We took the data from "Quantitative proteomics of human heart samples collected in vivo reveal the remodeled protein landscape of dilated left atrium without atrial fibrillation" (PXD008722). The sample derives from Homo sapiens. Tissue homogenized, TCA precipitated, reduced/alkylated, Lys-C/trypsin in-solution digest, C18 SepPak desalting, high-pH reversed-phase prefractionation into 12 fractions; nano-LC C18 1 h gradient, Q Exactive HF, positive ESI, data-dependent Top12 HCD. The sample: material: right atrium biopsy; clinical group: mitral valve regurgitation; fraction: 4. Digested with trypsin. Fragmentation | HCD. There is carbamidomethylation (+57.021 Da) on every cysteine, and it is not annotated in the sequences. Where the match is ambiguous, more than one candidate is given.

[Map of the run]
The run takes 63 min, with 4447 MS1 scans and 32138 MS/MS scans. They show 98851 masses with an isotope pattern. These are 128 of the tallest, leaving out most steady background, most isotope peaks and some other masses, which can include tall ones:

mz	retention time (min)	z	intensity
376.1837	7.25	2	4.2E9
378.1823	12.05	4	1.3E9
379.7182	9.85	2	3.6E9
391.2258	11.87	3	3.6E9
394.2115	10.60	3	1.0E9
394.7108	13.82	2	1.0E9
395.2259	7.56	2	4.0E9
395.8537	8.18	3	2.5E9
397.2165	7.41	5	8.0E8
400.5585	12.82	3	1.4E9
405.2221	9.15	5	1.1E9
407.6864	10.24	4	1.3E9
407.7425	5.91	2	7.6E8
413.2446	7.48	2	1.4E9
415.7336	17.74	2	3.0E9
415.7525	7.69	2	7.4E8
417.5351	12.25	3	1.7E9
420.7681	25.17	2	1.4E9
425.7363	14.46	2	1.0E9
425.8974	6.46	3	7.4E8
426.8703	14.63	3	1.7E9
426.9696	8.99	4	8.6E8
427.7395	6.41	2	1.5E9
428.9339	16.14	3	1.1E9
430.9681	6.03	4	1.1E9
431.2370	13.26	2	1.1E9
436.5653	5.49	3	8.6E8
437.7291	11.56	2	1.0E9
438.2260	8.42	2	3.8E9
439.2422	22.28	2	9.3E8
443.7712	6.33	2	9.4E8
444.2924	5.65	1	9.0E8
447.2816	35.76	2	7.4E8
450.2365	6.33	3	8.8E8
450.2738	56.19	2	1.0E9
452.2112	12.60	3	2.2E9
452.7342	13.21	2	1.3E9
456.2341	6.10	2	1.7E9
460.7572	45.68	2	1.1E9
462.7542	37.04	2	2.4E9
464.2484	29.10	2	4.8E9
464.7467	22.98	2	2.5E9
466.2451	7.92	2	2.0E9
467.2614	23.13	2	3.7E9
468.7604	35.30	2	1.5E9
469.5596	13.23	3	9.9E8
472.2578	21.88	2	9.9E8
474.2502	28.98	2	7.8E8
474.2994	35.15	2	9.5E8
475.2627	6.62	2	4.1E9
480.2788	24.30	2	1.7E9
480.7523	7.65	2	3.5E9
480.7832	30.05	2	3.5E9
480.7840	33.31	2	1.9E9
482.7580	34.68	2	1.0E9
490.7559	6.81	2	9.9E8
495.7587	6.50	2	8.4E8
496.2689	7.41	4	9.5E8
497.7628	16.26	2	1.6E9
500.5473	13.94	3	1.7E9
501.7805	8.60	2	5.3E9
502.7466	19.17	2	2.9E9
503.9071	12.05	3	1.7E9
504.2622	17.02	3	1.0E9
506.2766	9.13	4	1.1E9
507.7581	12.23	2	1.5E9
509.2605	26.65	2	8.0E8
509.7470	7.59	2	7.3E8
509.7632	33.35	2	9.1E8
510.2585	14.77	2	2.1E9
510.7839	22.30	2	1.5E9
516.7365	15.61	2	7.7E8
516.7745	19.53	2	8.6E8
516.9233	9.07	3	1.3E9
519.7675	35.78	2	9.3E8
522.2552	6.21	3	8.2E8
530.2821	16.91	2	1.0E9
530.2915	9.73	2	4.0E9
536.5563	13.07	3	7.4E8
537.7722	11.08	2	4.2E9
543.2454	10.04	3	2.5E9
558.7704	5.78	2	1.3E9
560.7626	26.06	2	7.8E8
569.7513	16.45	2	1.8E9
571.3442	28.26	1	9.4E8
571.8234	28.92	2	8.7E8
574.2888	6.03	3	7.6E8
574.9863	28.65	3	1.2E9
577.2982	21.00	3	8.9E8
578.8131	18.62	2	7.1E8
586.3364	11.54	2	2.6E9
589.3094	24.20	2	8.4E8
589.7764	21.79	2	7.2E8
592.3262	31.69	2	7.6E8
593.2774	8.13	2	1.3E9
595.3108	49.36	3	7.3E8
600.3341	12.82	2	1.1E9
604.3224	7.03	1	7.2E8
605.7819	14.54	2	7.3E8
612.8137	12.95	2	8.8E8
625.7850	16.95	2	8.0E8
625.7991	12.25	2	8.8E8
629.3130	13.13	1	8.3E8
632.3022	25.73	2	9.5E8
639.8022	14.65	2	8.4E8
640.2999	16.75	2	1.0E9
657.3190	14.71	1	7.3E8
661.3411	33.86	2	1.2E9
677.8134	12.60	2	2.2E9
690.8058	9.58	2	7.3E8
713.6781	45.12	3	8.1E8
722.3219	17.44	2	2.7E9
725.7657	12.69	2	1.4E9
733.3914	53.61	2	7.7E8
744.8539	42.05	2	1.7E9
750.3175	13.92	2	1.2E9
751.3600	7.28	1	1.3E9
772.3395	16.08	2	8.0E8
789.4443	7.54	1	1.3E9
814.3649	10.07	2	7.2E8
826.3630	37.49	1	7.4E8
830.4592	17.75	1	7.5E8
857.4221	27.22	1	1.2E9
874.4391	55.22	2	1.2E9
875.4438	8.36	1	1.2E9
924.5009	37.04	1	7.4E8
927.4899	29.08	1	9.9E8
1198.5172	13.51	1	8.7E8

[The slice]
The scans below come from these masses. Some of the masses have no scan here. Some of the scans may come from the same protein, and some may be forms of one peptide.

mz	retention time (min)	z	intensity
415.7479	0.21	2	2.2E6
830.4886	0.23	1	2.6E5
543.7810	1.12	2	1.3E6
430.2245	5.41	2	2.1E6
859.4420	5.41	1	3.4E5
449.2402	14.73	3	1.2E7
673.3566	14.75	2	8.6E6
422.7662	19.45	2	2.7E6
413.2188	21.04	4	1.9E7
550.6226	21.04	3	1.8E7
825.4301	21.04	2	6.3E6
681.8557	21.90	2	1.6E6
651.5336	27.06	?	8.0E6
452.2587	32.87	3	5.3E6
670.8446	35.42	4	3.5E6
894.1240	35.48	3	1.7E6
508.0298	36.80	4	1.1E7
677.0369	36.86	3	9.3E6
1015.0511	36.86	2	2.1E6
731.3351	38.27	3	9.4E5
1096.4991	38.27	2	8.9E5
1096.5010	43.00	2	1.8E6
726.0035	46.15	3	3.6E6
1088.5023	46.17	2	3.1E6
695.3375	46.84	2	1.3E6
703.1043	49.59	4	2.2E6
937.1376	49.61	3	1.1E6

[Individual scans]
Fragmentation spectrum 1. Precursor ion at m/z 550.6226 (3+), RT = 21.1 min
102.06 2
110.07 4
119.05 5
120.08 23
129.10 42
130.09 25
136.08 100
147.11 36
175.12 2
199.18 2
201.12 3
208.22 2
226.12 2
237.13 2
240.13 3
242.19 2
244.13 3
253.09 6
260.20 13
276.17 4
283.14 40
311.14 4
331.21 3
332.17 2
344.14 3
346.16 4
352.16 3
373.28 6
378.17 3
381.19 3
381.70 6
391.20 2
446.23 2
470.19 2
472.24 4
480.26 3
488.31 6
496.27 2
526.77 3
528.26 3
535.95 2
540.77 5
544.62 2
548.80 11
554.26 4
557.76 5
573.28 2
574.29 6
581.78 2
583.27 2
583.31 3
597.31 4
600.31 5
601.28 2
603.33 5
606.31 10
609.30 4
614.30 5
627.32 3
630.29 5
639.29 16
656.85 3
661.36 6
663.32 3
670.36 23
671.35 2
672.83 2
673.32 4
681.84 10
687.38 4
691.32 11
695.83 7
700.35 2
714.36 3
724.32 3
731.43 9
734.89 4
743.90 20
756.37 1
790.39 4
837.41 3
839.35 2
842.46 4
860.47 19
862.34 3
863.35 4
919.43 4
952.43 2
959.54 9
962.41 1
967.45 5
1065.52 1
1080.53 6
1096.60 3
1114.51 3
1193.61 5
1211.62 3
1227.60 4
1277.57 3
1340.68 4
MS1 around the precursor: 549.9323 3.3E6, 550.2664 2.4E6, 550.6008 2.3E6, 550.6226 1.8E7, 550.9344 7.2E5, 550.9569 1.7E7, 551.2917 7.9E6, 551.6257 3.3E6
Sequence: YFKDHVEKDDIIK
Probability correct: 0.99
From: Kelch-like protein 41 (KLHL41, O60662)
Peak assignments: 102.06 (immonium E) | 110.07 (immonium H) | 120.08 (immonium F) | 129.10 (y1-H2O) | 130.09 (y1-NH3) | 136.08 (immonium Y) | 147.11 (y1) | 237.13 (internal-HV) | 242.19 (y2-H2O) | 244.13 (internal-KD) | 253.09 (internal-DH) | 260.20 (y2) | 276.17 (internal-FK) | 283.14 (a2) | 311.14 (b2) | 344.14 (internal-DDI) | 346.16 (b5²⁺) | 352.16 (internal-DHV) | 373.28 (y3) | 381.19 (internal-KDH) | 391.20 (internal-FKD) | 472.24 (internal-VEKD) | 480.26 (internal-KDHV) | 488.31 (y4) | 496.27 (y12³⁺) | 528.26 (internal-FKDH) | 544.62 (precursor-H2O³⁺) | 548.80 (y9²⁺) | 554.26 (b4) | 581.78 (b9²⁺) | 597.31 (y10-H2O²⁺) | 603.33 (y5) | 606.31 (y10²⁺) | 630.29 (b10-H2O²⁺) | 639.29 (b10²⁺) | 661.36 (y11-H2O²⁺) | 663.32 (a5) | 670.36 (y11²⁺) | 691.32 (b5) | 695.83 (b11²⁺) | 731.43 (y6) | 734.89 (y12-H2O²⁺) | 743.90 (y12²⁺) | 790.39 (b6) | 842.46 (y7-H2O) | 860.47 (y7) | 919.43 (b7) | 959.54 (y8) | 1096.60 (y9) | 1193.61 (y10-H2O) | 1211.62 (y10) | 1277.57 (b10)
Likely co-fragmented peptide: TKGDSDEEVIQDGVR/3 at m/z 549.93, with 175.12 (y1) | 331.21 (y3) | 446.23 (y4) | 574.29 (y5) | 687.38 (y6) | 862.34 (b8)

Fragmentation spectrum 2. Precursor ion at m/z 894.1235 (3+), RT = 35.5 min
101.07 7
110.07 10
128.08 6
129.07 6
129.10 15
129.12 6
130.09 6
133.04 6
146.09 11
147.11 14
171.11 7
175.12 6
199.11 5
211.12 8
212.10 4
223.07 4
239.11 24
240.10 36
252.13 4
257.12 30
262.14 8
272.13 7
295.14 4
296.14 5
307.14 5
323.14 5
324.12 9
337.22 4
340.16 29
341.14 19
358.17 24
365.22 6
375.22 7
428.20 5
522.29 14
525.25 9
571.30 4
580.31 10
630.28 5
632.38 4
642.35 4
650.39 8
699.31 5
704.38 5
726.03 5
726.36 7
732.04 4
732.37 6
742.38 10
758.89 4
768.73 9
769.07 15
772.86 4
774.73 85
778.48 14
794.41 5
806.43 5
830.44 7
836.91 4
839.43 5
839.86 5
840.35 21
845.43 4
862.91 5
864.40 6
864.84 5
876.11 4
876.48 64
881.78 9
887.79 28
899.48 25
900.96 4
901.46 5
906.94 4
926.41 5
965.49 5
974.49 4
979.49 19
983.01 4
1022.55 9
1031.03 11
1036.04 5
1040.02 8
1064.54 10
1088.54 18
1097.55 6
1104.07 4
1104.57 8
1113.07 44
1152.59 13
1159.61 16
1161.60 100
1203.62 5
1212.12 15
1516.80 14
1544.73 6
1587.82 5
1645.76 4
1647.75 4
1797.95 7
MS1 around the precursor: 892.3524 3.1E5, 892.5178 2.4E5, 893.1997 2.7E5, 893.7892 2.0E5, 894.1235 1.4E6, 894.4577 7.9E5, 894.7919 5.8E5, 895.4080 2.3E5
Sequence: QQTPPGLCPLAGNSVHEDKKFLDK at M+1
Probability correct: 0.99
From: Oligoribonuclease, mitochondrial (REXO2, Q9Y3B8)
Peak assignments: 101.07 (a1) | 110.07 (immonium H) | 129.07 (internal-AG) | 129.10 (y1-H2O) | 130.09 (y1-NH3) | 133.04 (immonium C(cam)) | 147.11 (y1) | 171.11 (internal-GL) | 199.11 (internal-TP) | 239.11 (b2-H2O) | 240.10 (b2-NH3) | 252.13 (internal-PPG) | 257.12 (b2) | 262.14 (y2) | 340.16 (b3-H2O) | 341.14 (b3-NH3) | 358.17 (b3) | 365.22 (internal-PPGL) | 375.22 (y3) | 428.20 (internal-PGLC) | 522.29 (y4) | 525.25 (internal-PPGLC) | 571.30 (y9-H2O²⁺) | 580.31 (y9²⁺) | 632.38 (y5-H2O) | 650.39 (y5) | 704.38 (b7-H2O) | 758.89 (y13²⁺) | 774.73 (y21³⁺) | 778.48 (y6) | 794.41 (y14²⁺) | 864.40 (b8-H2O) | 876.48 (y7-NH3) | 887.79 (precursor-H2O³⁺) | 899.48 (y16²⁺) | 979.49 (y17²⁺) | 1022.55 (y8) | 1036.04 (y18²⁺) | 1064.54 (y19²⁺) | 1104.07 (y20-H2O²⁺) | 1104.57 (y20-NH3²⁺) | 1113.07 (y20²⁺) | 1152.59 (y21-H2O²⁺) | 1159.61 (y9) | 1161.60 (y21²⁺) | 1203.62 (y22-NH3²⁺) | 1212.12 (y22²⁺) | 1587.82 (y14) | 1797.95 (y16)

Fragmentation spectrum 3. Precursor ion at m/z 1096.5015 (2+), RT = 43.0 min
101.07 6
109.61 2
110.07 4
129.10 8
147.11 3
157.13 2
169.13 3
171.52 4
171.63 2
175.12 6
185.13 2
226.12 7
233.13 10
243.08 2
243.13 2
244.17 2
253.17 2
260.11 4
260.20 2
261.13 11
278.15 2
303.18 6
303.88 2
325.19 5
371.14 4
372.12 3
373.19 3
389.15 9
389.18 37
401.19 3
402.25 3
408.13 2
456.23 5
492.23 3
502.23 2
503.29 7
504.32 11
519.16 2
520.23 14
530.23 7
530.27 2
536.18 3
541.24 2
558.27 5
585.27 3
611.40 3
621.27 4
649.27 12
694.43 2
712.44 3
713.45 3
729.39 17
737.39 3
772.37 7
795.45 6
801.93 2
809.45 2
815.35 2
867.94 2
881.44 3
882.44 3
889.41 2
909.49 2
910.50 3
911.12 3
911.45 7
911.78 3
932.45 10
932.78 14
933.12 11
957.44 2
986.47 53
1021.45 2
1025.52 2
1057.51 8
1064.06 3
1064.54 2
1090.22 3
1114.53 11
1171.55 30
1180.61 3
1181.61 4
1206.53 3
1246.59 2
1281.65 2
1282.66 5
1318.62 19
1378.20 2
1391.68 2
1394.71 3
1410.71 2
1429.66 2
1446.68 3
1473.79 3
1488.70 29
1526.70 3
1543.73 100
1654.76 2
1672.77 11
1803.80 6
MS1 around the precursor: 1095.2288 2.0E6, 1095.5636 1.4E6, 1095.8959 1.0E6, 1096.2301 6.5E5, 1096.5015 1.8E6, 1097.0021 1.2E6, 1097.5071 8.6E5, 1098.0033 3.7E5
Sequence: M(+15.99)IQMEPQFGGAPCPETVQR
Probability correct: 0.99
From: Spondin-1 (SPON1, Q9HCB6)
Peak assignments: 101.07 (immonium Q) | 175.12 (y1) | 226.12 (internal-PQ) | 233.13 (a2) | 260.11 (internal-QM) | 261.13 (b2) | 303.18 (y2) | 325.19 (b3-CH4SO) | 371.14 (internal-QME-H2O) | 373.19 (internal-IQM) | 389.15 (internal-QME) | 389.18 (b3) | 402.25 (y3) | 456.23 (b4-CH4SO) | 492.23 (a4) | 502.23 (internal-IQME) | 503.29 (y4) | 520.23 (b4) | 558.27 (internal-PQFGGA) | 585.27 (b5-CH4SO) | 621.27 (a5) | 649.27 (b5) | 729.39 (y6) | 772.37 (y14²⁺) | 889.41 (y7) | 957.44 (b8-CH4SO) | 986.47 (y8) | 1021.45 (b8) | 1057.51 (y9) | 1114.53 (y10) | 1171.55 (y11) | 1206.53 (b11) | 1318.62 (y12) | 1429.66 (y13-NH3) | 1446.68 (y13) | 1526.70 (y14-NH3) | 1543.73 (y14) | 1654.76 (y15-H2O) | 1672.77 (y15) | 1803.80 (y16)

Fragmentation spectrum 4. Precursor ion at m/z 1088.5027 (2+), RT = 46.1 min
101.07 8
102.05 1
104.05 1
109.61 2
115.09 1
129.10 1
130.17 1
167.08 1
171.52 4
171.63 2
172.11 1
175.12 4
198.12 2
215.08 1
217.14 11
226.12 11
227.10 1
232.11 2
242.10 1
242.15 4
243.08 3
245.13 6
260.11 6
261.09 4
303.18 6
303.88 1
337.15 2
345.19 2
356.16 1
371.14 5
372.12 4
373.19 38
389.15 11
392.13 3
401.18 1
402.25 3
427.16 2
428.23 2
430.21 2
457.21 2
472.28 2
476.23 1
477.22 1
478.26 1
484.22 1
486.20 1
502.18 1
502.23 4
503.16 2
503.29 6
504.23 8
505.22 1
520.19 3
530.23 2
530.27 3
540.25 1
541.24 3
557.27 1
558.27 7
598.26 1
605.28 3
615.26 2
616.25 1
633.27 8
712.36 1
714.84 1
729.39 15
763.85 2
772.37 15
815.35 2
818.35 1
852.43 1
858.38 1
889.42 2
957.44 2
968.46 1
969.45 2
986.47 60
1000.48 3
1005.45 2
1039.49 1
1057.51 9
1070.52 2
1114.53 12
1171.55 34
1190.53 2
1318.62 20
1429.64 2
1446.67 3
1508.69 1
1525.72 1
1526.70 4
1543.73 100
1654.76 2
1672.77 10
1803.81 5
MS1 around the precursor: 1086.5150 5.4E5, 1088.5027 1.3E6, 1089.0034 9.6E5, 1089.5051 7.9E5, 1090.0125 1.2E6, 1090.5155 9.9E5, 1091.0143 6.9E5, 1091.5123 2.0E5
Against scan 3, this peptide measures about 16.00 Da lighter. Shared peaks include that scan's y10, y11, y12, y13, y14, y14²⁺, y15 and y16. Moved by the same mass: scan 3's b2 to 245.13, b3 to 373.19, b4 to 504.23, b5 to 633.27, b8 to 1005.45.
Sequence: MIQMEPQFGGAPCPETVQR
Probability correct: 0.99
From: Spondin-1 (SPON1, Q9HCB6)
Peak assignments: 101.07 (immonium Q) | 102.05 (immonium E) | 104.05 (immonium M) | 175.12 (y1) | 198.12 (internal-PQ-CO) | 217.14 (a2) | 226.12 (internal-PQ) | 227.10 (internal-EP) | 232.11 (internal-QM-CO) | 242.15 (internal-IQ) | 243.08 (internal-ME-H2O) | 245.13 (b2) | 260.11 (internal-QM) | 261.09 (internal-ME) | 303.18 (y2) | 345.19 (a3) | 356.16 (b3-NH3) | 371.14 (internal-QME-H2O) | 373.19 (b3) | 389.15 (internal-QME) | 402.25 (y3) | 430.21 (internal-PQFG) | 476.23 (a4) | 486.20 (internal-QMEP) | 502.23 (internal-IQME) | 503.29 (y4) | 504.23 (b4) | 558.27 (internal-PQFGGA) | 605.28 (a5) | 615.26 (b5-H2O) | 616.25 (b5-NH3) | 633.27 (b5) | 712.36 (y6-NH3) | 714.84 (y13-H2O²⁺) | 729.39 (y6) | 763.85 (y14-NH3²⁺) | 772.37 (y14²⁺) | 858.38 (b7) | 889.42 (y7) | 957.44 (y17-H2O²⁺) | 968.46 (y8-H2O) | 969.45 (y8-NH3) | 986.47 (y8) | 1005.45 (b8) | 1039.49 (y9-H2O) | 1057.51 (y9) | 1114.53 (y10) | 1171.55 (y11) | 1190.53 (b11) | 1318.62 (y12) | 1429.64 (y13-NH3) | 1446.67 (y13) | 1525.72 (y14-H2O) | 1526.70 (y14-NH3) | 1543.73 (y14) | 1654.76 (y15-H2O) | 1672.77 (y15) | 1803.81 (y16)

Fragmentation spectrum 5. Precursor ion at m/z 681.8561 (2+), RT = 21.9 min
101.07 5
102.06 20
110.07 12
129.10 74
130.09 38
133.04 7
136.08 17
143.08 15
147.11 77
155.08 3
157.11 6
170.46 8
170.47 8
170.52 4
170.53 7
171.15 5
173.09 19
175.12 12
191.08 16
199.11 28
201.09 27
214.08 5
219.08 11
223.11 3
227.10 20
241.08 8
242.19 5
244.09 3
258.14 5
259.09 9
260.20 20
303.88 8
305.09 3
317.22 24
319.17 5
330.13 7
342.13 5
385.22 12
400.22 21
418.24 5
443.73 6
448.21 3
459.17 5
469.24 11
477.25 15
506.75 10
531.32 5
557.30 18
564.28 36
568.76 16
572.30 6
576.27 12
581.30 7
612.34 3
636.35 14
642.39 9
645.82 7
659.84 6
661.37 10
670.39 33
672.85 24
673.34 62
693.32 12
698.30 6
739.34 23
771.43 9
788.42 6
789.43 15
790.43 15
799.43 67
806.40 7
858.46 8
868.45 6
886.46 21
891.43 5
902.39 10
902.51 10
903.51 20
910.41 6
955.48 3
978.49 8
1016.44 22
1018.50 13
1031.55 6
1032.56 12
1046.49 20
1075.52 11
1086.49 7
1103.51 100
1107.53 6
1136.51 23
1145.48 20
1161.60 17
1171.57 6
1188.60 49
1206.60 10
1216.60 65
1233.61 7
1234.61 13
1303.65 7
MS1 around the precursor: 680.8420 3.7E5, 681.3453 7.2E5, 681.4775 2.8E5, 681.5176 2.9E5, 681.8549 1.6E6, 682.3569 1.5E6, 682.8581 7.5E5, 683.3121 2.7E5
Sequence: RVETALESCGLK
Probability correct: 0.99
From: 1-phosphatidylinositol 4,5-bisphosphate phosphodiesterase beta-3 (PLCB3, Q01970)
Peak assignments: 102.06 (immonium E) | 129.10 (y1-H2O) | 130.09 (y1-NH3) | 133.04 (immonium C(cam)) | 147.11 (y1) | 155.08 (internal-TA-H2O) | 173.09 (internal-TA) | 242.19 (y2-H2O) | 260.20 (y2) | 305.09 (internal-SCG) | 317.22 (y3) | 385.22 (b3) | 400.22 (b7²⁺) | 443.73 (b8²⁺) | 469.24 (b4-NH3) | 477.25 (y4) | 557.30 (b5) | 564.28 (y5) | 642.39 (a6) | 670.39 (b6) | 672.85 (precursor-H2O²⁺) | 673.34 (precursor-NH3²⁺) | 693.32 (y6) | 771.43 (a7) | 799.43 (b7) | 806.40 (y7) | 858.46 (a8) | 868.45 (b8-H2O) | 886.46 (b8) | 978.49 (y9) | 1018.50 (a9) | 1046.49 (b9) | 1075.52 (a10) | 1086.49 (b10-NH3) | 1103.51 (b10) | 1107.53 (y10) | 1188.60 (a11) | 1206.60 (y11) | 1216.60 (b11)
Likely co-fragmented peptide: AEEELQELRDK/2 at m/z 680.34, with 201.09 (b2) | 330.13 (b3) | 418.24 (y3) | 459.17 (b4) | 531.32 (y4) | 788.42 (y6)

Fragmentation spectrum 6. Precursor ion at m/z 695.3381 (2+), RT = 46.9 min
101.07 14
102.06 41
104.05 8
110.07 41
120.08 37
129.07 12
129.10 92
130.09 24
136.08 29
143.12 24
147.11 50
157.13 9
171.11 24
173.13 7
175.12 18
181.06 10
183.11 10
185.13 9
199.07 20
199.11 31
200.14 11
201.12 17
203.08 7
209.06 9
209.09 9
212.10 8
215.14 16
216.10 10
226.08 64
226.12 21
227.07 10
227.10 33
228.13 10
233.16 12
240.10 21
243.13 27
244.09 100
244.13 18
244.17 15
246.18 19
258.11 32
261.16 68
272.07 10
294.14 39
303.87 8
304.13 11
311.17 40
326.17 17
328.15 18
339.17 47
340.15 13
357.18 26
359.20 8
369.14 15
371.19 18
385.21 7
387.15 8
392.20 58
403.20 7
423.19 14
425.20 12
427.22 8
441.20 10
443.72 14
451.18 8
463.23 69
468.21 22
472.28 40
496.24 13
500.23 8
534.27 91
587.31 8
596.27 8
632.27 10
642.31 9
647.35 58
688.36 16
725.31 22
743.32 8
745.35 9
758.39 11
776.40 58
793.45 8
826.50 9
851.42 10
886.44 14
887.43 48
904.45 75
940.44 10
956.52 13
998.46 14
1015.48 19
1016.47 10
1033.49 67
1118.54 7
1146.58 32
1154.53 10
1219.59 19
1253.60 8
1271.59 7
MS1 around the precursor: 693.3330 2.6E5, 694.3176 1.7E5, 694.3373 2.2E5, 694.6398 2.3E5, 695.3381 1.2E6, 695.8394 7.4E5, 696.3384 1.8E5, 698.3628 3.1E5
Sequence: ENLEQEIAAMNK
Probability correct: 0.99
From: Mitofusin-2 (MFN2, O95140)
Peak assignments: 101.07 (immonium Q) | 102.06 (a1) | 104.05 (immonium M) | 129.10 (y1-H2O) | 130.09 (y1-NH3) | 147.11 (y1) | 157.13 (internal-IA-CO) | 185.13 (internal-IA) | 200.14 (internal-NL-CO) | 203.08 (internal-AM) | 215.14 (internal-LE-CO) | 216.10 (a2) | 226.08 (b2-H2O) | 227.07 (b2-NH3) | 228.13 (internal-NL) | 240.10 (internal-EQ-H2O) | 243.13 (internal-LE) | 244.09 (b2) | 244.13 (y2-NH3) | 258.11 (internal-EQ) | 261.16 (y2) | 339.17 (b3-H2O) | 340.15 (b3-NH3) | 357.18 (b3) | 369.14 (internal-EQE-H2O) | 371.19 (internal-LEQ) | 385.21 (internal-EIAA) | 387.15 (internal-EQE) | 392.20 (y3) | 443.72 (y8-H2O²⁺) | 463.23 (y4) | 468.21 (b4-H2O) | 500.23 (internal-LEQE) | 534.27 (y5) | 596.27 (b5-H2O) | 647.35 (y6) | 725.31 (b6-H2O) | 743.32 (b6) | 758.39 (y7-H2O) | 776.40 (y7) | 886.44 (y8-H2O) | 887.43 (y8-NH3) | 904.45 (y8) | 1015.48 (y9-H2O) | 1016.47 (y9-NH3) | 1033.49 (y9) | 1146.58 (y10)

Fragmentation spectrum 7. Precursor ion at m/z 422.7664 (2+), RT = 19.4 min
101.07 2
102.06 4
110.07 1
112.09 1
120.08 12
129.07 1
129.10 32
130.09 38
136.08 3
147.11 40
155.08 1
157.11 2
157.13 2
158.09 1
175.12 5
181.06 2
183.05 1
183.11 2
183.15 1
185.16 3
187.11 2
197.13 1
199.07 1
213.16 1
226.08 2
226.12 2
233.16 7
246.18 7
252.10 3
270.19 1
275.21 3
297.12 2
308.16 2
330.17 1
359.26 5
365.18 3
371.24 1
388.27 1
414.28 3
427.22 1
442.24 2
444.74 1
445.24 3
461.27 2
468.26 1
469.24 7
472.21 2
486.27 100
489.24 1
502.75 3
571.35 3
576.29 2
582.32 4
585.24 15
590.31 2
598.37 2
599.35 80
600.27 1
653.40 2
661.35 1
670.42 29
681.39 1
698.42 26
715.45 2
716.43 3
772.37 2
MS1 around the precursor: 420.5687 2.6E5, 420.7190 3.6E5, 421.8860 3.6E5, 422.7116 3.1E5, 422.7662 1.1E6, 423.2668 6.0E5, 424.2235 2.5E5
Sequence: RLTDLVK
Probability correct: 0.99
From: Vacuolar protein sorting-associated protein 26A (VPS26A, O75436)
Peak assignments: 112.09 (immonium R-NH3) | 129.10 (y1-H2O) | 130.09 (y1-NH3) | 147.11 (y1) | 185.16 (internal-LV-CO) | 213.16 (internal-LV) | 246.18 (y2) | 270.19 (b2) | 330.17 (internal-LTD) | 359.26 (y3) | 371.24 (b3) | 468.26 (b4-H2O) | 469.24 (b4-NH3) | 486.27 (b4) | 571.35 (a5) | 582.32 (b5-NH3) | 599.35 (b5) | 670.42 (a6) | 681.39 (b6-NH3) | 698.42 (b6)

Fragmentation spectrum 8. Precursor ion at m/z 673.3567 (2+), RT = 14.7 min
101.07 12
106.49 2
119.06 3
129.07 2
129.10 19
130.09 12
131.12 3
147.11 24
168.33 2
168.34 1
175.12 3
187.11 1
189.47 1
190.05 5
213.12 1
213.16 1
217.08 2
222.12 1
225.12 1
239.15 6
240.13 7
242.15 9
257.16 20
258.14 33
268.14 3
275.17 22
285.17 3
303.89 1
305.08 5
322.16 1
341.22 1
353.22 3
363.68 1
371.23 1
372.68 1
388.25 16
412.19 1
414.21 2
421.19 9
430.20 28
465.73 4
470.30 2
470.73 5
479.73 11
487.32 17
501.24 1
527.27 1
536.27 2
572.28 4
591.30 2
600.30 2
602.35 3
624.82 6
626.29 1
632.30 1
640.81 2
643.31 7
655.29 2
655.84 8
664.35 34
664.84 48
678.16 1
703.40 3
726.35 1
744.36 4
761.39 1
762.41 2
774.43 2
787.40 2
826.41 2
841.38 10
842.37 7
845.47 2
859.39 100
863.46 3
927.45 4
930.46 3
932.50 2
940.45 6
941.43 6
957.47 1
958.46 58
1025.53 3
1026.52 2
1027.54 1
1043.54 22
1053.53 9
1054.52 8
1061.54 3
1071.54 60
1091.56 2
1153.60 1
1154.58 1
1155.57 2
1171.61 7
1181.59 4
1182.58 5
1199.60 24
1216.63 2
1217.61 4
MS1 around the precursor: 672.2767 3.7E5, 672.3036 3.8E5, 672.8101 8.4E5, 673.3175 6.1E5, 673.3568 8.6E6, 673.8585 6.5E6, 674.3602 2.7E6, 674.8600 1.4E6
Sequence: QRESAATDVLQK
Probability correct: 0.99
From: DnaJ homolog subfamily C member 11 (DNAJC11, Q9NVH1)
Peak assignments: 101.07 (a1) | 129.10 (y1-H2O) | 130.09 (y1-NH3) | 147.11 (y1) | 213.16 (internal-VL) | 217.08 (internal-ES) | 242.15 (internal-LQ) | 257.16 (y2-H2O) | 258.14 (y2-NH3) | 268.14 (b2-NH3) | 275.17 (y2) | 285.17 (b2) | 322.16 (b6²⁺) | 341.22 (internal-VLQ) | 363.68 (b7-H2O²⁺) | 371.23 (y3-NH3) | 372.68 (b7²⁺) | 388.25 (y3) | 414.21 (b3) | 421.19 (b8-H2O²⁺) | 430.20 (b8²⁺) | 470.30 (y4-NH3) | 470.73 (b9-H2O²⁺) | 479.73 (b9²⁺) | 487.32 (y4) | 501.24 (b4) | 527.27 (b10-H2O²⁺) | 536.27 (b10²⁺) | 572.28 (b5) | 591.30 (b11-H2O²⁺) | 600.30 (b11²⁺) | 602.35 (y5) | 626.29 (b6-NH3) | 643.31 (b6) | 664.35 (precursor-H2O²⁺) | 664.84 (precursor-NH3²⁺) | 703.40 (y6) | 726.35 (b7-H2O) | 744.36 (b7) | 774.43 (y7) | 841.38 (b8-H2O) | 842.37 (b8-NH3) | 845.47 (y8) | 859.39 (b8) | 930.46 (a9) | 932.50 (y9) | 940.45 (b9-H2O) | 941.43 (b9-NH3) | 958.46 (b9) | 1043.54 (a10) | 1053.53 (b10-H2O) | 1054.52 (b10-NH3) | 1061.54 (y10) | 1071.54 (b10) | 1171.61 (a11) | 1181.59 (b11-H2O) | 1182.58 (b11-NH3) | 1199.60 (b11)

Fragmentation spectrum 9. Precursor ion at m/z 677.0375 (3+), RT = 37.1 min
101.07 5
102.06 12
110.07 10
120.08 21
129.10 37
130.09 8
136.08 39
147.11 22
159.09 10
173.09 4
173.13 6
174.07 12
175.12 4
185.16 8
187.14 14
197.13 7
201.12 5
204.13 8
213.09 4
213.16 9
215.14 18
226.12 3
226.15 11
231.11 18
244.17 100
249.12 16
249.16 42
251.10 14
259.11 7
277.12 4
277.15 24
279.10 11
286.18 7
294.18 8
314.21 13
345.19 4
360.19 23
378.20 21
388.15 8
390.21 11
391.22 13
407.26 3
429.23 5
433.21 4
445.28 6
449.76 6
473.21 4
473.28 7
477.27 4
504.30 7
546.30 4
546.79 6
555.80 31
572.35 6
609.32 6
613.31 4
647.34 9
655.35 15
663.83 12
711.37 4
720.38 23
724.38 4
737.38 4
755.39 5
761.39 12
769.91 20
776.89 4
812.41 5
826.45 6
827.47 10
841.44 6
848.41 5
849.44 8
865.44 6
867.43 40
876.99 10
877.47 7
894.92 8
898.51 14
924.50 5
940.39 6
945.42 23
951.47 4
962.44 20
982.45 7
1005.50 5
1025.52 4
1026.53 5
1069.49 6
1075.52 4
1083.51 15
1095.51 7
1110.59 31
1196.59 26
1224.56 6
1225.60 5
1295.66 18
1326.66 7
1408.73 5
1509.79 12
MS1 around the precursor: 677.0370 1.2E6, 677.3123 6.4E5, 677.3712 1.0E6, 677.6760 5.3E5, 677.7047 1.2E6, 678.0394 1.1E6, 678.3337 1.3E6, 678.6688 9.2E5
Sequence: LYTLVLTDPDAPSRKDPK
Probability correct: 0.99
From: Phosphatidylethanolamine-binding protein 1 (PEBP1, P30086)
Peak assignments: 129.10 (y1-H2O) | 130.09 (y1-NH3) | 136.08 (immonium Y) | 147.11 (y1) | 185.16 (internal-LV-CO) | 187.14 (internal-TL-CO) | 197.13 (internal-TL-H2O) | 213.09 (internal-DP) | 213.16 (internal-LV) | 215.14 (internal-TL) | 226.15 (y2-H2O) | 244.17 (y2) | 249.16 (a2) | 277.15 (b2) | 314.21 (internal-TLV) | 360.19 (b3-H2O) | 378.20 (b3) | 429.23 (internal-VLTD) | 449.76 (y8²⁺) | 473.28 (b4-H2O) | 477.27 (internal-YTLV) | 546.79 (y10-H2O²⁺) | 555.80 (y10²⁺) | 572.35 (b5-H2O) | 613.31 (y11²⁺) | 663.83 (y12²⁺) | 711.37 (y13-H2O²⁺) | 720.38 (y13²⁺) | 769.91 (y14²⁺) | 826.45 (y15²⁺) | 827.47 (y7) | 898.51 (y8) | 1110.59 (y10) | 1225.60 (y11) | 1326.66 (y12)

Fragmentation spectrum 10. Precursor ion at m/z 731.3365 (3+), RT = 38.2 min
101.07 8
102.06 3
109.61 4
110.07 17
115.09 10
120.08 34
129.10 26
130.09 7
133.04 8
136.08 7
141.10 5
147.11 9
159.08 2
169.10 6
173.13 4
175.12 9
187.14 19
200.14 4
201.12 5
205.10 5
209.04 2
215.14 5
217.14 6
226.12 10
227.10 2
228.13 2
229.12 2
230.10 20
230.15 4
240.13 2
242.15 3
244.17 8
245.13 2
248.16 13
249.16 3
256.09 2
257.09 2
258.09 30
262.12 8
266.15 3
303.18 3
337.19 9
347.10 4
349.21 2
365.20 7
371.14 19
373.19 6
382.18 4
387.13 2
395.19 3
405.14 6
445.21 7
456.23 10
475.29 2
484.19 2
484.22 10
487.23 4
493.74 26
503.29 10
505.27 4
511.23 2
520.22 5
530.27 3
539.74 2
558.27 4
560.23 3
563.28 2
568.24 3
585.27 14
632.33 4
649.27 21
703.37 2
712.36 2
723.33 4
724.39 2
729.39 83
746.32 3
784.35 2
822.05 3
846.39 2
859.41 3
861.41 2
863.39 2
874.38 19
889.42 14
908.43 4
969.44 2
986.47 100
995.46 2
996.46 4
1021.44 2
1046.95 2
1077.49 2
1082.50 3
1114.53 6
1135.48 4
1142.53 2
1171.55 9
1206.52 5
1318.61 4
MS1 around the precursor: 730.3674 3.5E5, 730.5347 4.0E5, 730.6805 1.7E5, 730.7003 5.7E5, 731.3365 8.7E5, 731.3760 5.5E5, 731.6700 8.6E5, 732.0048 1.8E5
The same neutral mass as scan 3, at another charge, but 5 min earlier. A modification may sit on another residue here, which would move the fragments between the two sites. Shared peaks include scan 3's y2, y4, y6, y7, y8, y10, y11 and y12.
Sequence: MIQM(+15.99)EPQFGGAPCPETVQR
Probability correct: 0.99
From: Spondin-1 (SPON1, Q9HCB6)
Peak assignments: 101.07 (immonium Q) | 102.06 (immonium E) | 120.08 (immonium F) | 133.04 (immonium C(cam)) | 141.10 (internal-AP-CO) | 169.10 (internal-AP) | 173.13 (internal-TV-CO) | 175.12 (y1) | 200.14 (internal-VQ-CO) | 201.12 (internal-TV) | 205.10 (internal-FG) | 217.14 (a2) | 226.12 (internal-PQ) | 227.10 (internal-EP) | 228.13 (internal-VQ) | 230.10 (internal-PC-CO) | 242.15 (internal-IQ) | 245.13 (b2) | 258.09 (internal-PC) | 262.12 (internal-FGG) | 303.18 (y2) | 365.20 (y6²⁺) | 373.19 (b3) | 387.13 (internal-CPE) | 405.14 (internal-QM(+15.99)E) | 445.21 (y7²⁺) | 456.23 (b4-CH4SO) | 484.19 (internal-PCPE) | 487.23 (internal-PQFGG) | 493.74 (y8²⁺) | 503.29 (y4) | 520.22 (b4) | 558.27 (internal-PQFGGA) | 585.27 (b5-CH4SO) | 632.33 (y5) | 649.27 (b5) | 712.36 (y6-NH3) | 729.39 (y6) | 746.32 (b6) | 874.38 (b7) | 889.42 (y7) | 969.44 (y8-NH3) | 986.47 (y8) | 1021.44 (b8) | 1114.53 (y10) | 1135.48 (b10) | 1142.53 (b11-CH4SO) | 1171.55 (y11) | 1206.52 (b11) | 1318.61 (y12)

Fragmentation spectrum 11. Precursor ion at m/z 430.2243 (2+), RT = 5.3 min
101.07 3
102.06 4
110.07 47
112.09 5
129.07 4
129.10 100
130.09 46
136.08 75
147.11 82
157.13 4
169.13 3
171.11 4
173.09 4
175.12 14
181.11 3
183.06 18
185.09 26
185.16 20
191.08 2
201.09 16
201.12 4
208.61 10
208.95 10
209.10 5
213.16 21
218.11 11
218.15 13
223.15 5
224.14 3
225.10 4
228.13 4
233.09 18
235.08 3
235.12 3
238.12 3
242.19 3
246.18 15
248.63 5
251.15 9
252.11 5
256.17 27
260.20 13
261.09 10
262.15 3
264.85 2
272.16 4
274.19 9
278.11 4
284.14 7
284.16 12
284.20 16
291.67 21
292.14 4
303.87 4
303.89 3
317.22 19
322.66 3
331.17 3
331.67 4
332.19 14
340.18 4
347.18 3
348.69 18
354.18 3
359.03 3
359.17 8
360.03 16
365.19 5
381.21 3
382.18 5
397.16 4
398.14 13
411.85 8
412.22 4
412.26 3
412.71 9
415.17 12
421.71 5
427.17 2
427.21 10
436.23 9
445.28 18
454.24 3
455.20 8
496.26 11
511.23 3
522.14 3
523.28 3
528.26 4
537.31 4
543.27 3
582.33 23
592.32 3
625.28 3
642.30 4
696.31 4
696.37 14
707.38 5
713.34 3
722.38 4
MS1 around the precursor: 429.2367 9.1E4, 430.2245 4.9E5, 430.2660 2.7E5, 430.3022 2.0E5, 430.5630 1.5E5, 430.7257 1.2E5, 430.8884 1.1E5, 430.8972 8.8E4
Sequence: YNHINAK
Probability correct: 0.99
From: Superkiller complex protein 3 (SKIC3, Q6PGP7)
Peak assignments: 110.07 (immonium H) | 129.10 (y1-H2O) | 130.09 (y1-NH3) | 136.08 (immonium Y) | 147.11 (y1) | 201.12 (y2-NH3) | 218.15 (y2) | 223.15 (internal-HI-CO) | 228.13 (internal-IN) | 251.15 (internal-HI) | 252.11 (internal-NH) | 261.09 (b2-NH3) | 278.11 (b2) | 291.67 (y5²⁺) | 332.19 (y3) | 340.18 (y6-NH3²⁺) | 348.69 (y6²⁺) | 365.19 (internal-NHI) | 397.16 (b3-H2O) | 398.14 (b3-NH3) | 415.17 (b3) | 421.71 (precursor-NH3²⁺) | 436.23 (internal-HINA) | 445.28 (y4) | 511.23 (b4-NH3) | 528.26 (b4) | 582.33 (y5) | 625.28 (b5-NH3) | 642.30 (b5) | 696.31 (b6-NH3) | 696.37 (y6) | 713.34 (b6)

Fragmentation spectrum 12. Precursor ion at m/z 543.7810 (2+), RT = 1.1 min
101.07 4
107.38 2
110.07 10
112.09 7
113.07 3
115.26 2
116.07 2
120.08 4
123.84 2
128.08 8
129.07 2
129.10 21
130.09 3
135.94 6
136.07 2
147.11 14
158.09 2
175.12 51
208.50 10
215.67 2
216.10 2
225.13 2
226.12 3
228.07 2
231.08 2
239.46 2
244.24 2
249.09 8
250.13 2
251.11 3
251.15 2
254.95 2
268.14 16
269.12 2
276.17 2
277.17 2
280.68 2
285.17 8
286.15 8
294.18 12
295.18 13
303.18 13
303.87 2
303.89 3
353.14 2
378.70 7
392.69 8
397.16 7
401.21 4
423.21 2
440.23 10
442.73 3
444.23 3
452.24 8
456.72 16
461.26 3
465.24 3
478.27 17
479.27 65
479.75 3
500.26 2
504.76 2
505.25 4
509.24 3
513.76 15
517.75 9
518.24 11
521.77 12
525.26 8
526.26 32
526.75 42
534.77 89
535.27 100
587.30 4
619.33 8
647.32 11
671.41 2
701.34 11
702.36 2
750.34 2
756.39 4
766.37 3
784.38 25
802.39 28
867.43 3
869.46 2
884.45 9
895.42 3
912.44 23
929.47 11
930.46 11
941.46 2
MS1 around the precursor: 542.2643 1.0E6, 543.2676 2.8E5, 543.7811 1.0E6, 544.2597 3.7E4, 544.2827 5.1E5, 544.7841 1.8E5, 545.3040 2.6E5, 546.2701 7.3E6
Sequence: QRTNFHQR
Probability correct: 0.99
From: Vacuolar protein sorting-associated protein 26A (VPS26A, O75436)
Peak assignments: 101.07 (a1) | 110.07 (immonium H) | 112.09 (immonium R-NH3) | 120.08 (immonium F) | 158.09 (y1-NH3) | 175.12 (y1) | 216.10 (internal-TN) | 268.14 (b2-NH3) | 285.17 (b2) | 286.15 (y2-NH3) | 303.18 (y2) | 392.69 (b6²⁺) | 423.21 (y3-NH3) | 440.23 (y3) | 456.72 (b7²⁺) | 479.75 (y7²⁺) | 500.26 (b4) | 534.77 (precursor-H2O²⁺) | 535.27 (precursor-NH3²⁺) | 587.30 (y4) | 619.33 (a5) | 647.32 (b5) | 701.34 (y5) | 756.39 (a6) | 766.37 (b6-H2O) | 784.38 (b6) | 802.39 (y6) | 884.45 (a7) | 895.42 (b7-NH3) | 912.44 (b7) | 941.46 (y7-NH3)

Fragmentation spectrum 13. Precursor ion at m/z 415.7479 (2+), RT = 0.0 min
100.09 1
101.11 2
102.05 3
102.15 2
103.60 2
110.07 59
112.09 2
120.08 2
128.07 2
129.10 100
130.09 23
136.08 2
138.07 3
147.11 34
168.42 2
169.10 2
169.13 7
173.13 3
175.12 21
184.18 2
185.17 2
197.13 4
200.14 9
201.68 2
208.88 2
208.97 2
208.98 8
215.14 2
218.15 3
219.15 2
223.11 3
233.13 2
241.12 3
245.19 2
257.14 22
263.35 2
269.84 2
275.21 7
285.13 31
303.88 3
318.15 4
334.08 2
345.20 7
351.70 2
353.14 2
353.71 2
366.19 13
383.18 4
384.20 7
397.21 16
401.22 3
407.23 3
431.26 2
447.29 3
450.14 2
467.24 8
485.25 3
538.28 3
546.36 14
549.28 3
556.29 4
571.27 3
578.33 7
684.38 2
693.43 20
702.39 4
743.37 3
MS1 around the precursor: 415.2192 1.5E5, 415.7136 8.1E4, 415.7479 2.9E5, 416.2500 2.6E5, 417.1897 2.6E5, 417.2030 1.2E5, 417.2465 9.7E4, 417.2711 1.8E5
Sequence: HFVTAKK
Probability correct: 0.99
From: Mitofusin-2 (MFN2, O95140)
Peak assignments: 101.11 (immonium K) | 110.07 (immonium H) | 120.08 (immonium F) | 129.10 (y1-H2O) | 130.09 (y1-NH3) | 147.11 (y1) | 200.14 (internal-AK) | 257.14 (a2) | 275.21 (y2) | 285.13 (b2) | 366.19 (b3-H2O) | 384.20 (b3) | 407.23 (precursor-NH3²⁺) | 447.29 (y4) | 467.24 (b4-H2O) | 485.25 (b4) | 538.28 (b5-H2O) | 546.36 (y5) | 556.29 (b5) | 684.38 (b6) | 693.43 (y6)

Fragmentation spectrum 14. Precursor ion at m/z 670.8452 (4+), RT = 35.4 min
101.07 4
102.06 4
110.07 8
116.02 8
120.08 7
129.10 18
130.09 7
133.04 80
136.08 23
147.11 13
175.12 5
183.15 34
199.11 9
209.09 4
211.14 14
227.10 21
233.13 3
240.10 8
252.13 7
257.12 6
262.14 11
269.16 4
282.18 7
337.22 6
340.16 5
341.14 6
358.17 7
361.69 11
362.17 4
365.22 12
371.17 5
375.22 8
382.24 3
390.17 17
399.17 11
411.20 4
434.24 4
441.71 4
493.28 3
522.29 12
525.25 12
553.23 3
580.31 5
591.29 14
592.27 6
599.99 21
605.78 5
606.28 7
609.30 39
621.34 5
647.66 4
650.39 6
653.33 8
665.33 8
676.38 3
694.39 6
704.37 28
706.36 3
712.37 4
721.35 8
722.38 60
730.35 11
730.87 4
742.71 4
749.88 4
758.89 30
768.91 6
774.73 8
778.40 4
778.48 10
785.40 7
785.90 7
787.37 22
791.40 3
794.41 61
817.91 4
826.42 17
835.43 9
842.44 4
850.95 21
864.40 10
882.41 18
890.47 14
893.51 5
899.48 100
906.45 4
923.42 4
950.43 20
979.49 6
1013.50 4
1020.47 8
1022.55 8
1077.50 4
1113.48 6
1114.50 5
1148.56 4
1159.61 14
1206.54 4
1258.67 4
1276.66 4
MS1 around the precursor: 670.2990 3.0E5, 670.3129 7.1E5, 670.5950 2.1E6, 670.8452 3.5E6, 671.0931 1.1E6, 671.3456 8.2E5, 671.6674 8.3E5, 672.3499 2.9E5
Sequence: QQTPPGLCPLAGNSVHEDKKFLDK at M+1
Probability correct: 0.99
From: Oligoribonuclease, mitochondrial (REXO2, Q9Y3B8)
Peak assignments: 101.07 (a1) | 102.06 (immonium E) | 110.07 (immonium H) | 120.08 (immonium F) | 129.10 (y1-H2O) | 130.09 (y1-NH3) | 133.04 (immonium C(cam)) | 147.11 (y1) | 183.15 (internal-PL-CO) | 199.11 (internal-TP) | 211.14 (internal-PL) | 240.10 (b2-NH3) | 252.13 (internal-PPG) | 257.12 (b2) | 262.14 (y2) | 282.18 (internal-PLA) | 340.16 (b3-H2O) | 341.14 (b3-NH3) | 358.17 (b3) | 365.22 (internal-PPGL) | 371.17 (internal-LCP) | 375.22 (y3) | 522.29 (y4) | 525.25 (internal-PPGLC) | 580.31 (y9²⁺) | 591.29 (b6-H2O) | 592.27 (b6-NH3) | 599.99 (y16³⁺) | 609.30 (b6) | 650.39 (y5) | 653.33 (y17³⁺) | 694.39 (a7) | 704.37 (b7-H2O) | 722.38 (b7) | 749.88 (y13-H2O²⁺) | 758.89 (y13²⁺) | 774.73 (y21³⁺) | 778.48 (y6) | 785.40 (y14-H2O²⁺) | 785.90 (y14-H2O²⁺ iso1) | 794.41 (y14²⁺) | 842.44 (y15-NH3²⁺) | 850.95 (y15²⁺) | 864.40 (b8-H2O) | 882.41 (b8) | 890.47 (y16-H2O²⁺) | 893.51 (y7) | 899.48 (y16²⁺) | 979.49 (y17²⁺) | 1022.55 (y8) | 1159.61 (y9) | 1258.67 (y10)

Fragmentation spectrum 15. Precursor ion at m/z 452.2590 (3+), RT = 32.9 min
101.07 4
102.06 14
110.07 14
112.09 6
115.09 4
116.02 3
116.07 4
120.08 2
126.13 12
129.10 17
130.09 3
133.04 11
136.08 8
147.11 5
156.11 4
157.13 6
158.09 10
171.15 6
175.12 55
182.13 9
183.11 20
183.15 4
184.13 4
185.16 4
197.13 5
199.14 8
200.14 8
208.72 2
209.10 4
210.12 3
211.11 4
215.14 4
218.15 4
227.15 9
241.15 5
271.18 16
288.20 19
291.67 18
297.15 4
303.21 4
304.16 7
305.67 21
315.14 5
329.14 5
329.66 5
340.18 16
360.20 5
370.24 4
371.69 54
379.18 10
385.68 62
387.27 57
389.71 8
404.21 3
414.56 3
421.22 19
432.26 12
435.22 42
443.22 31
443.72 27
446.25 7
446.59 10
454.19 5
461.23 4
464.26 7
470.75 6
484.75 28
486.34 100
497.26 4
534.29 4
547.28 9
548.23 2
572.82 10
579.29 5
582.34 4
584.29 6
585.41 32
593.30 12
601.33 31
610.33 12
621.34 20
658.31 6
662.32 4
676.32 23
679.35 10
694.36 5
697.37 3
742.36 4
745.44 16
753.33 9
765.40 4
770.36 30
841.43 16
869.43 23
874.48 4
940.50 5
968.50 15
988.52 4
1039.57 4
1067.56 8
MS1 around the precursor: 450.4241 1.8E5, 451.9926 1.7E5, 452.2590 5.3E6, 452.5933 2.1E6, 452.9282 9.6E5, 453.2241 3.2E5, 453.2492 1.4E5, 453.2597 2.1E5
Sequence: none found

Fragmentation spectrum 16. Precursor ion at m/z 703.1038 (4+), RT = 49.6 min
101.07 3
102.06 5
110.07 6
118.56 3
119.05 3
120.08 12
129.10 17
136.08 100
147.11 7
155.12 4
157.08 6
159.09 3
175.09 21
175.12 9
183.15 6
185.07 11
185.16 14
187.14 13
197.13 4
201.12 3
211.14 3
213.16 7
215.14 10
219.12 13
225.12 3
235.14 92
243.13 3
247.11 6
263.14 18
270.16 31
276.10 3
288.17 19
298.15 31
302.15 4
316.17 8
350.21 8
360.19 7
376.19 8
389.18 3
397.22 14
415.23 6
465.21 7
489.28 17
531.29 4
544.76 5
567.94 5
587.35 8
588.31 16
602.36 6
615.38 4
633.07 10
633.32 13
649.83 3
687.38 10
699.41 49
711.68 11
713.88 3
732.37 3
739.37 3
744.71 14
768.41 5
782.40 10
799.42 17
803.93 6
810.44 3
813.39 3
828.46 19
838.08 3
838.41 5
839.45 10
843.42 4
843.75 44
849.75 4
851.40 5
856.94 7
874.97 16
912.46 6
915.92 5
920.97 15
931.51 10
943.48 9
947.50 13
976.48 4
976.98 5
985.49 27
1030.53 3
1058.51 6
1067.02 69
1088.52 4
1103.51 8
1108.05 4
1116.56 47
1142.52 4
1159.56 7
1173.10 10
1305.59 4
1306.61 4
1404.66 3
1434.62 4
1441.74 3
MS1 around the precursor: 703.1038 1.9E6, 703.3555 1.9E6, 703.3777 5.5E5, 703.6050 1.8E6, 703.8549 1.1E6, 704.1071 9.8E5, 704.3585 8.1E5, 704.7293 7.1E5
Sequence: YVW(+15.99)LVYEQDRPLKCDEPILSNR
Probability correct: 0.90
From: Phosphatidylethanolamine-binding protein 1 (PEBP1, P30086)
Peak assignments: 101.07 (immonium Q) | 102.06 (immonium E) | 136.08 (immonium Y) | 159.09 (immonium W) | 175.12 (y1) | 183.15 (internal-PL-CO) | 185.16 (internal-LV-CO) | 201.12 (internal-LS) | 211.14 (internal-PL) | 213.16 (internal-LV) | 235.14 (a2) | 263.14 (b2) | 288.17 (internal-W(+15.99)L-CO) | 302.15 (internal-VW(+15.99)) | 316.17 (internal-W(+15.99)L) | 350.21 (y6²⁺) | 376.19 (y3) | 415.23 (internal-VW(+15.99)L) | 465.21 (b3) | 489.28 (y4) | 602.36 (y5) | 699.41 (y6) | 711.68 (y17³⁺) | 744.71 (y18³⁺) | 782.40 (y19³⁺) | 799.42 (y13²⁺) | 810.44 (y7-H2O) | 828.46 (y7) | 849.75 (y20³⁺) | 856.94 (y14²⁺) | 912.46 (y15-NH3²⁺) | 920.97 (y15²⁺) | 943.48 (y8) | 976.48 (y16-H2O²⁺) | 976.98 (y16-NH3²⁺) | 985.49 (y16²⁺) | 1058.51 (y17-NH3²⁺) | 1067.02 (y17²⁺) | 1103.51 (y9) | 1108.05 (y18-NH3²⁺) | 1116.56 (y18²⁺) | 1173.10 (y19²⁺) | 1441.74 (y12)

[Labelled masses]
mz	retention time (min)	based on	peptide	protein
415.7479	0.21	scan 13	HFVTAKK	MFN2
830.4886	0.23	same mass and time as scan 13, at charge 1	HFVTAKK	MFN2
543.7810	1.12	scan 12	QRTNFHQR	VPS26A
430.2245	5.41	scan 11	YNHINAK	SKIC3
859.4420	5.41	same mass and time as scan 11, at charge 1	YNHINAK	SKIC3
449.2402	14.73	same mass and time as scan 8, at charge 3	QRESAATDVLQK	DNAJC11
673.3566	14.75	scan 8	QRESAATDVLQK	DNAJC11
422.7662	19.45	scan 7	RLTDLVK	VPS26A
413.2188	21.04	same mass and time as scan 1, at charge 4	YFKDHVEKDDIIK	KLHL41
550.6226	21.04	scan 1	YFKDHVEKDDIIK	KLHL41
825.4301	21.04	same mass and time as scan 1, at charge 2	YFKDHVEKDDIIK	KLHL41
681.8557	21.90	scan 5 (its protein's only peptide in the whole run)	RVETALESCGLK	PLCB3 (rests on one peptide)
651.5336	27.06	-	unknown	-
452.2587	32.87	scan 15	unknown	-
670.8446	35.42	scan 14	QQTPPGLCPLAGNSVHEDKKFLDK at M+1	REXO2
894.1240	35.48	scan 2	QQTPPGLCPLAGNSVHEDKKFLDK at M+1	REXO2
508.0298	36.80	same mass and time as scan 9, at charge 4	LYTLVLTDPDAPSRKDPK	PEBP1
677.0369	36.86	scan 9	LYTLVLTDPDAPSRKDPK	PEBP1
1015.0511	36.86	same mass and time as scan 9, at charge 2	LYTLVLTDPDAPSRKDPK	PEBP1
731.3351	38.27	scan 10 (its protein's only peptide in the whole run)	MIQM(+15.99)EPQFGGAPCPETVQR	SPON1 (rests on one peptide)
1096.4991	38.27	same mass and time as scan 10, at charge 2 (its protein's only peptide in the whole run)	MIQM(+15.99)EPQFGGAPCPETVQR	SPON1 (rests on one peptide)
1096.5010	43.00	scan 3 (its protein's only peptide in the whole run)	M(+15.99)IQMEPQFGGAPCPETVQR	SPON1 (rests on one peptide)
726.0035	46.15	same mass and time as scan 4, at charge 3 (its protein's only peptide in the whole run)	MIQMEPQFGGAPCPETVQR	SPON1 (rests on one peptide)
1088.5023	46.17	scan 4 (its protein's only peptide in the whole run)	MIQMEPQFGGAPCPETVQR	SPON1 (rests on one peptide)
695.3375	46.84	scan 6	ENLEQEIAAMNK	MFN2
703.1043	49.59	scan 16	YVW(+15.99)LVYEQDRPLKCDEPILSNR	PEBP1
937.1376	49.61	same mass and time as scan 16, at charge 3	YVW(+15.99)LVYEQDRPLKCDEPILSNR	PEBP1

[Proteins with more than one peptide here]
- Scans 6 and 13: 2 peptides of Mitofusin-2 (MFN2, O95140). These scans cover residues 31-37 and 708-719 of its 757 residues.
- Scans 7 and 12: 2 peptides of Vacuolar protein sorting-associated protein 26A (VPS26A, O75436). These scans cover residues 139-145 and 305-312 of its 327 residues.
- Scans 9 and 16: 2 peptides of Phosphatidylethanolamine-binding protein 1 (PEBP1, P30086). These scans cover residues 63-80 and 120-141 of its 187 residues.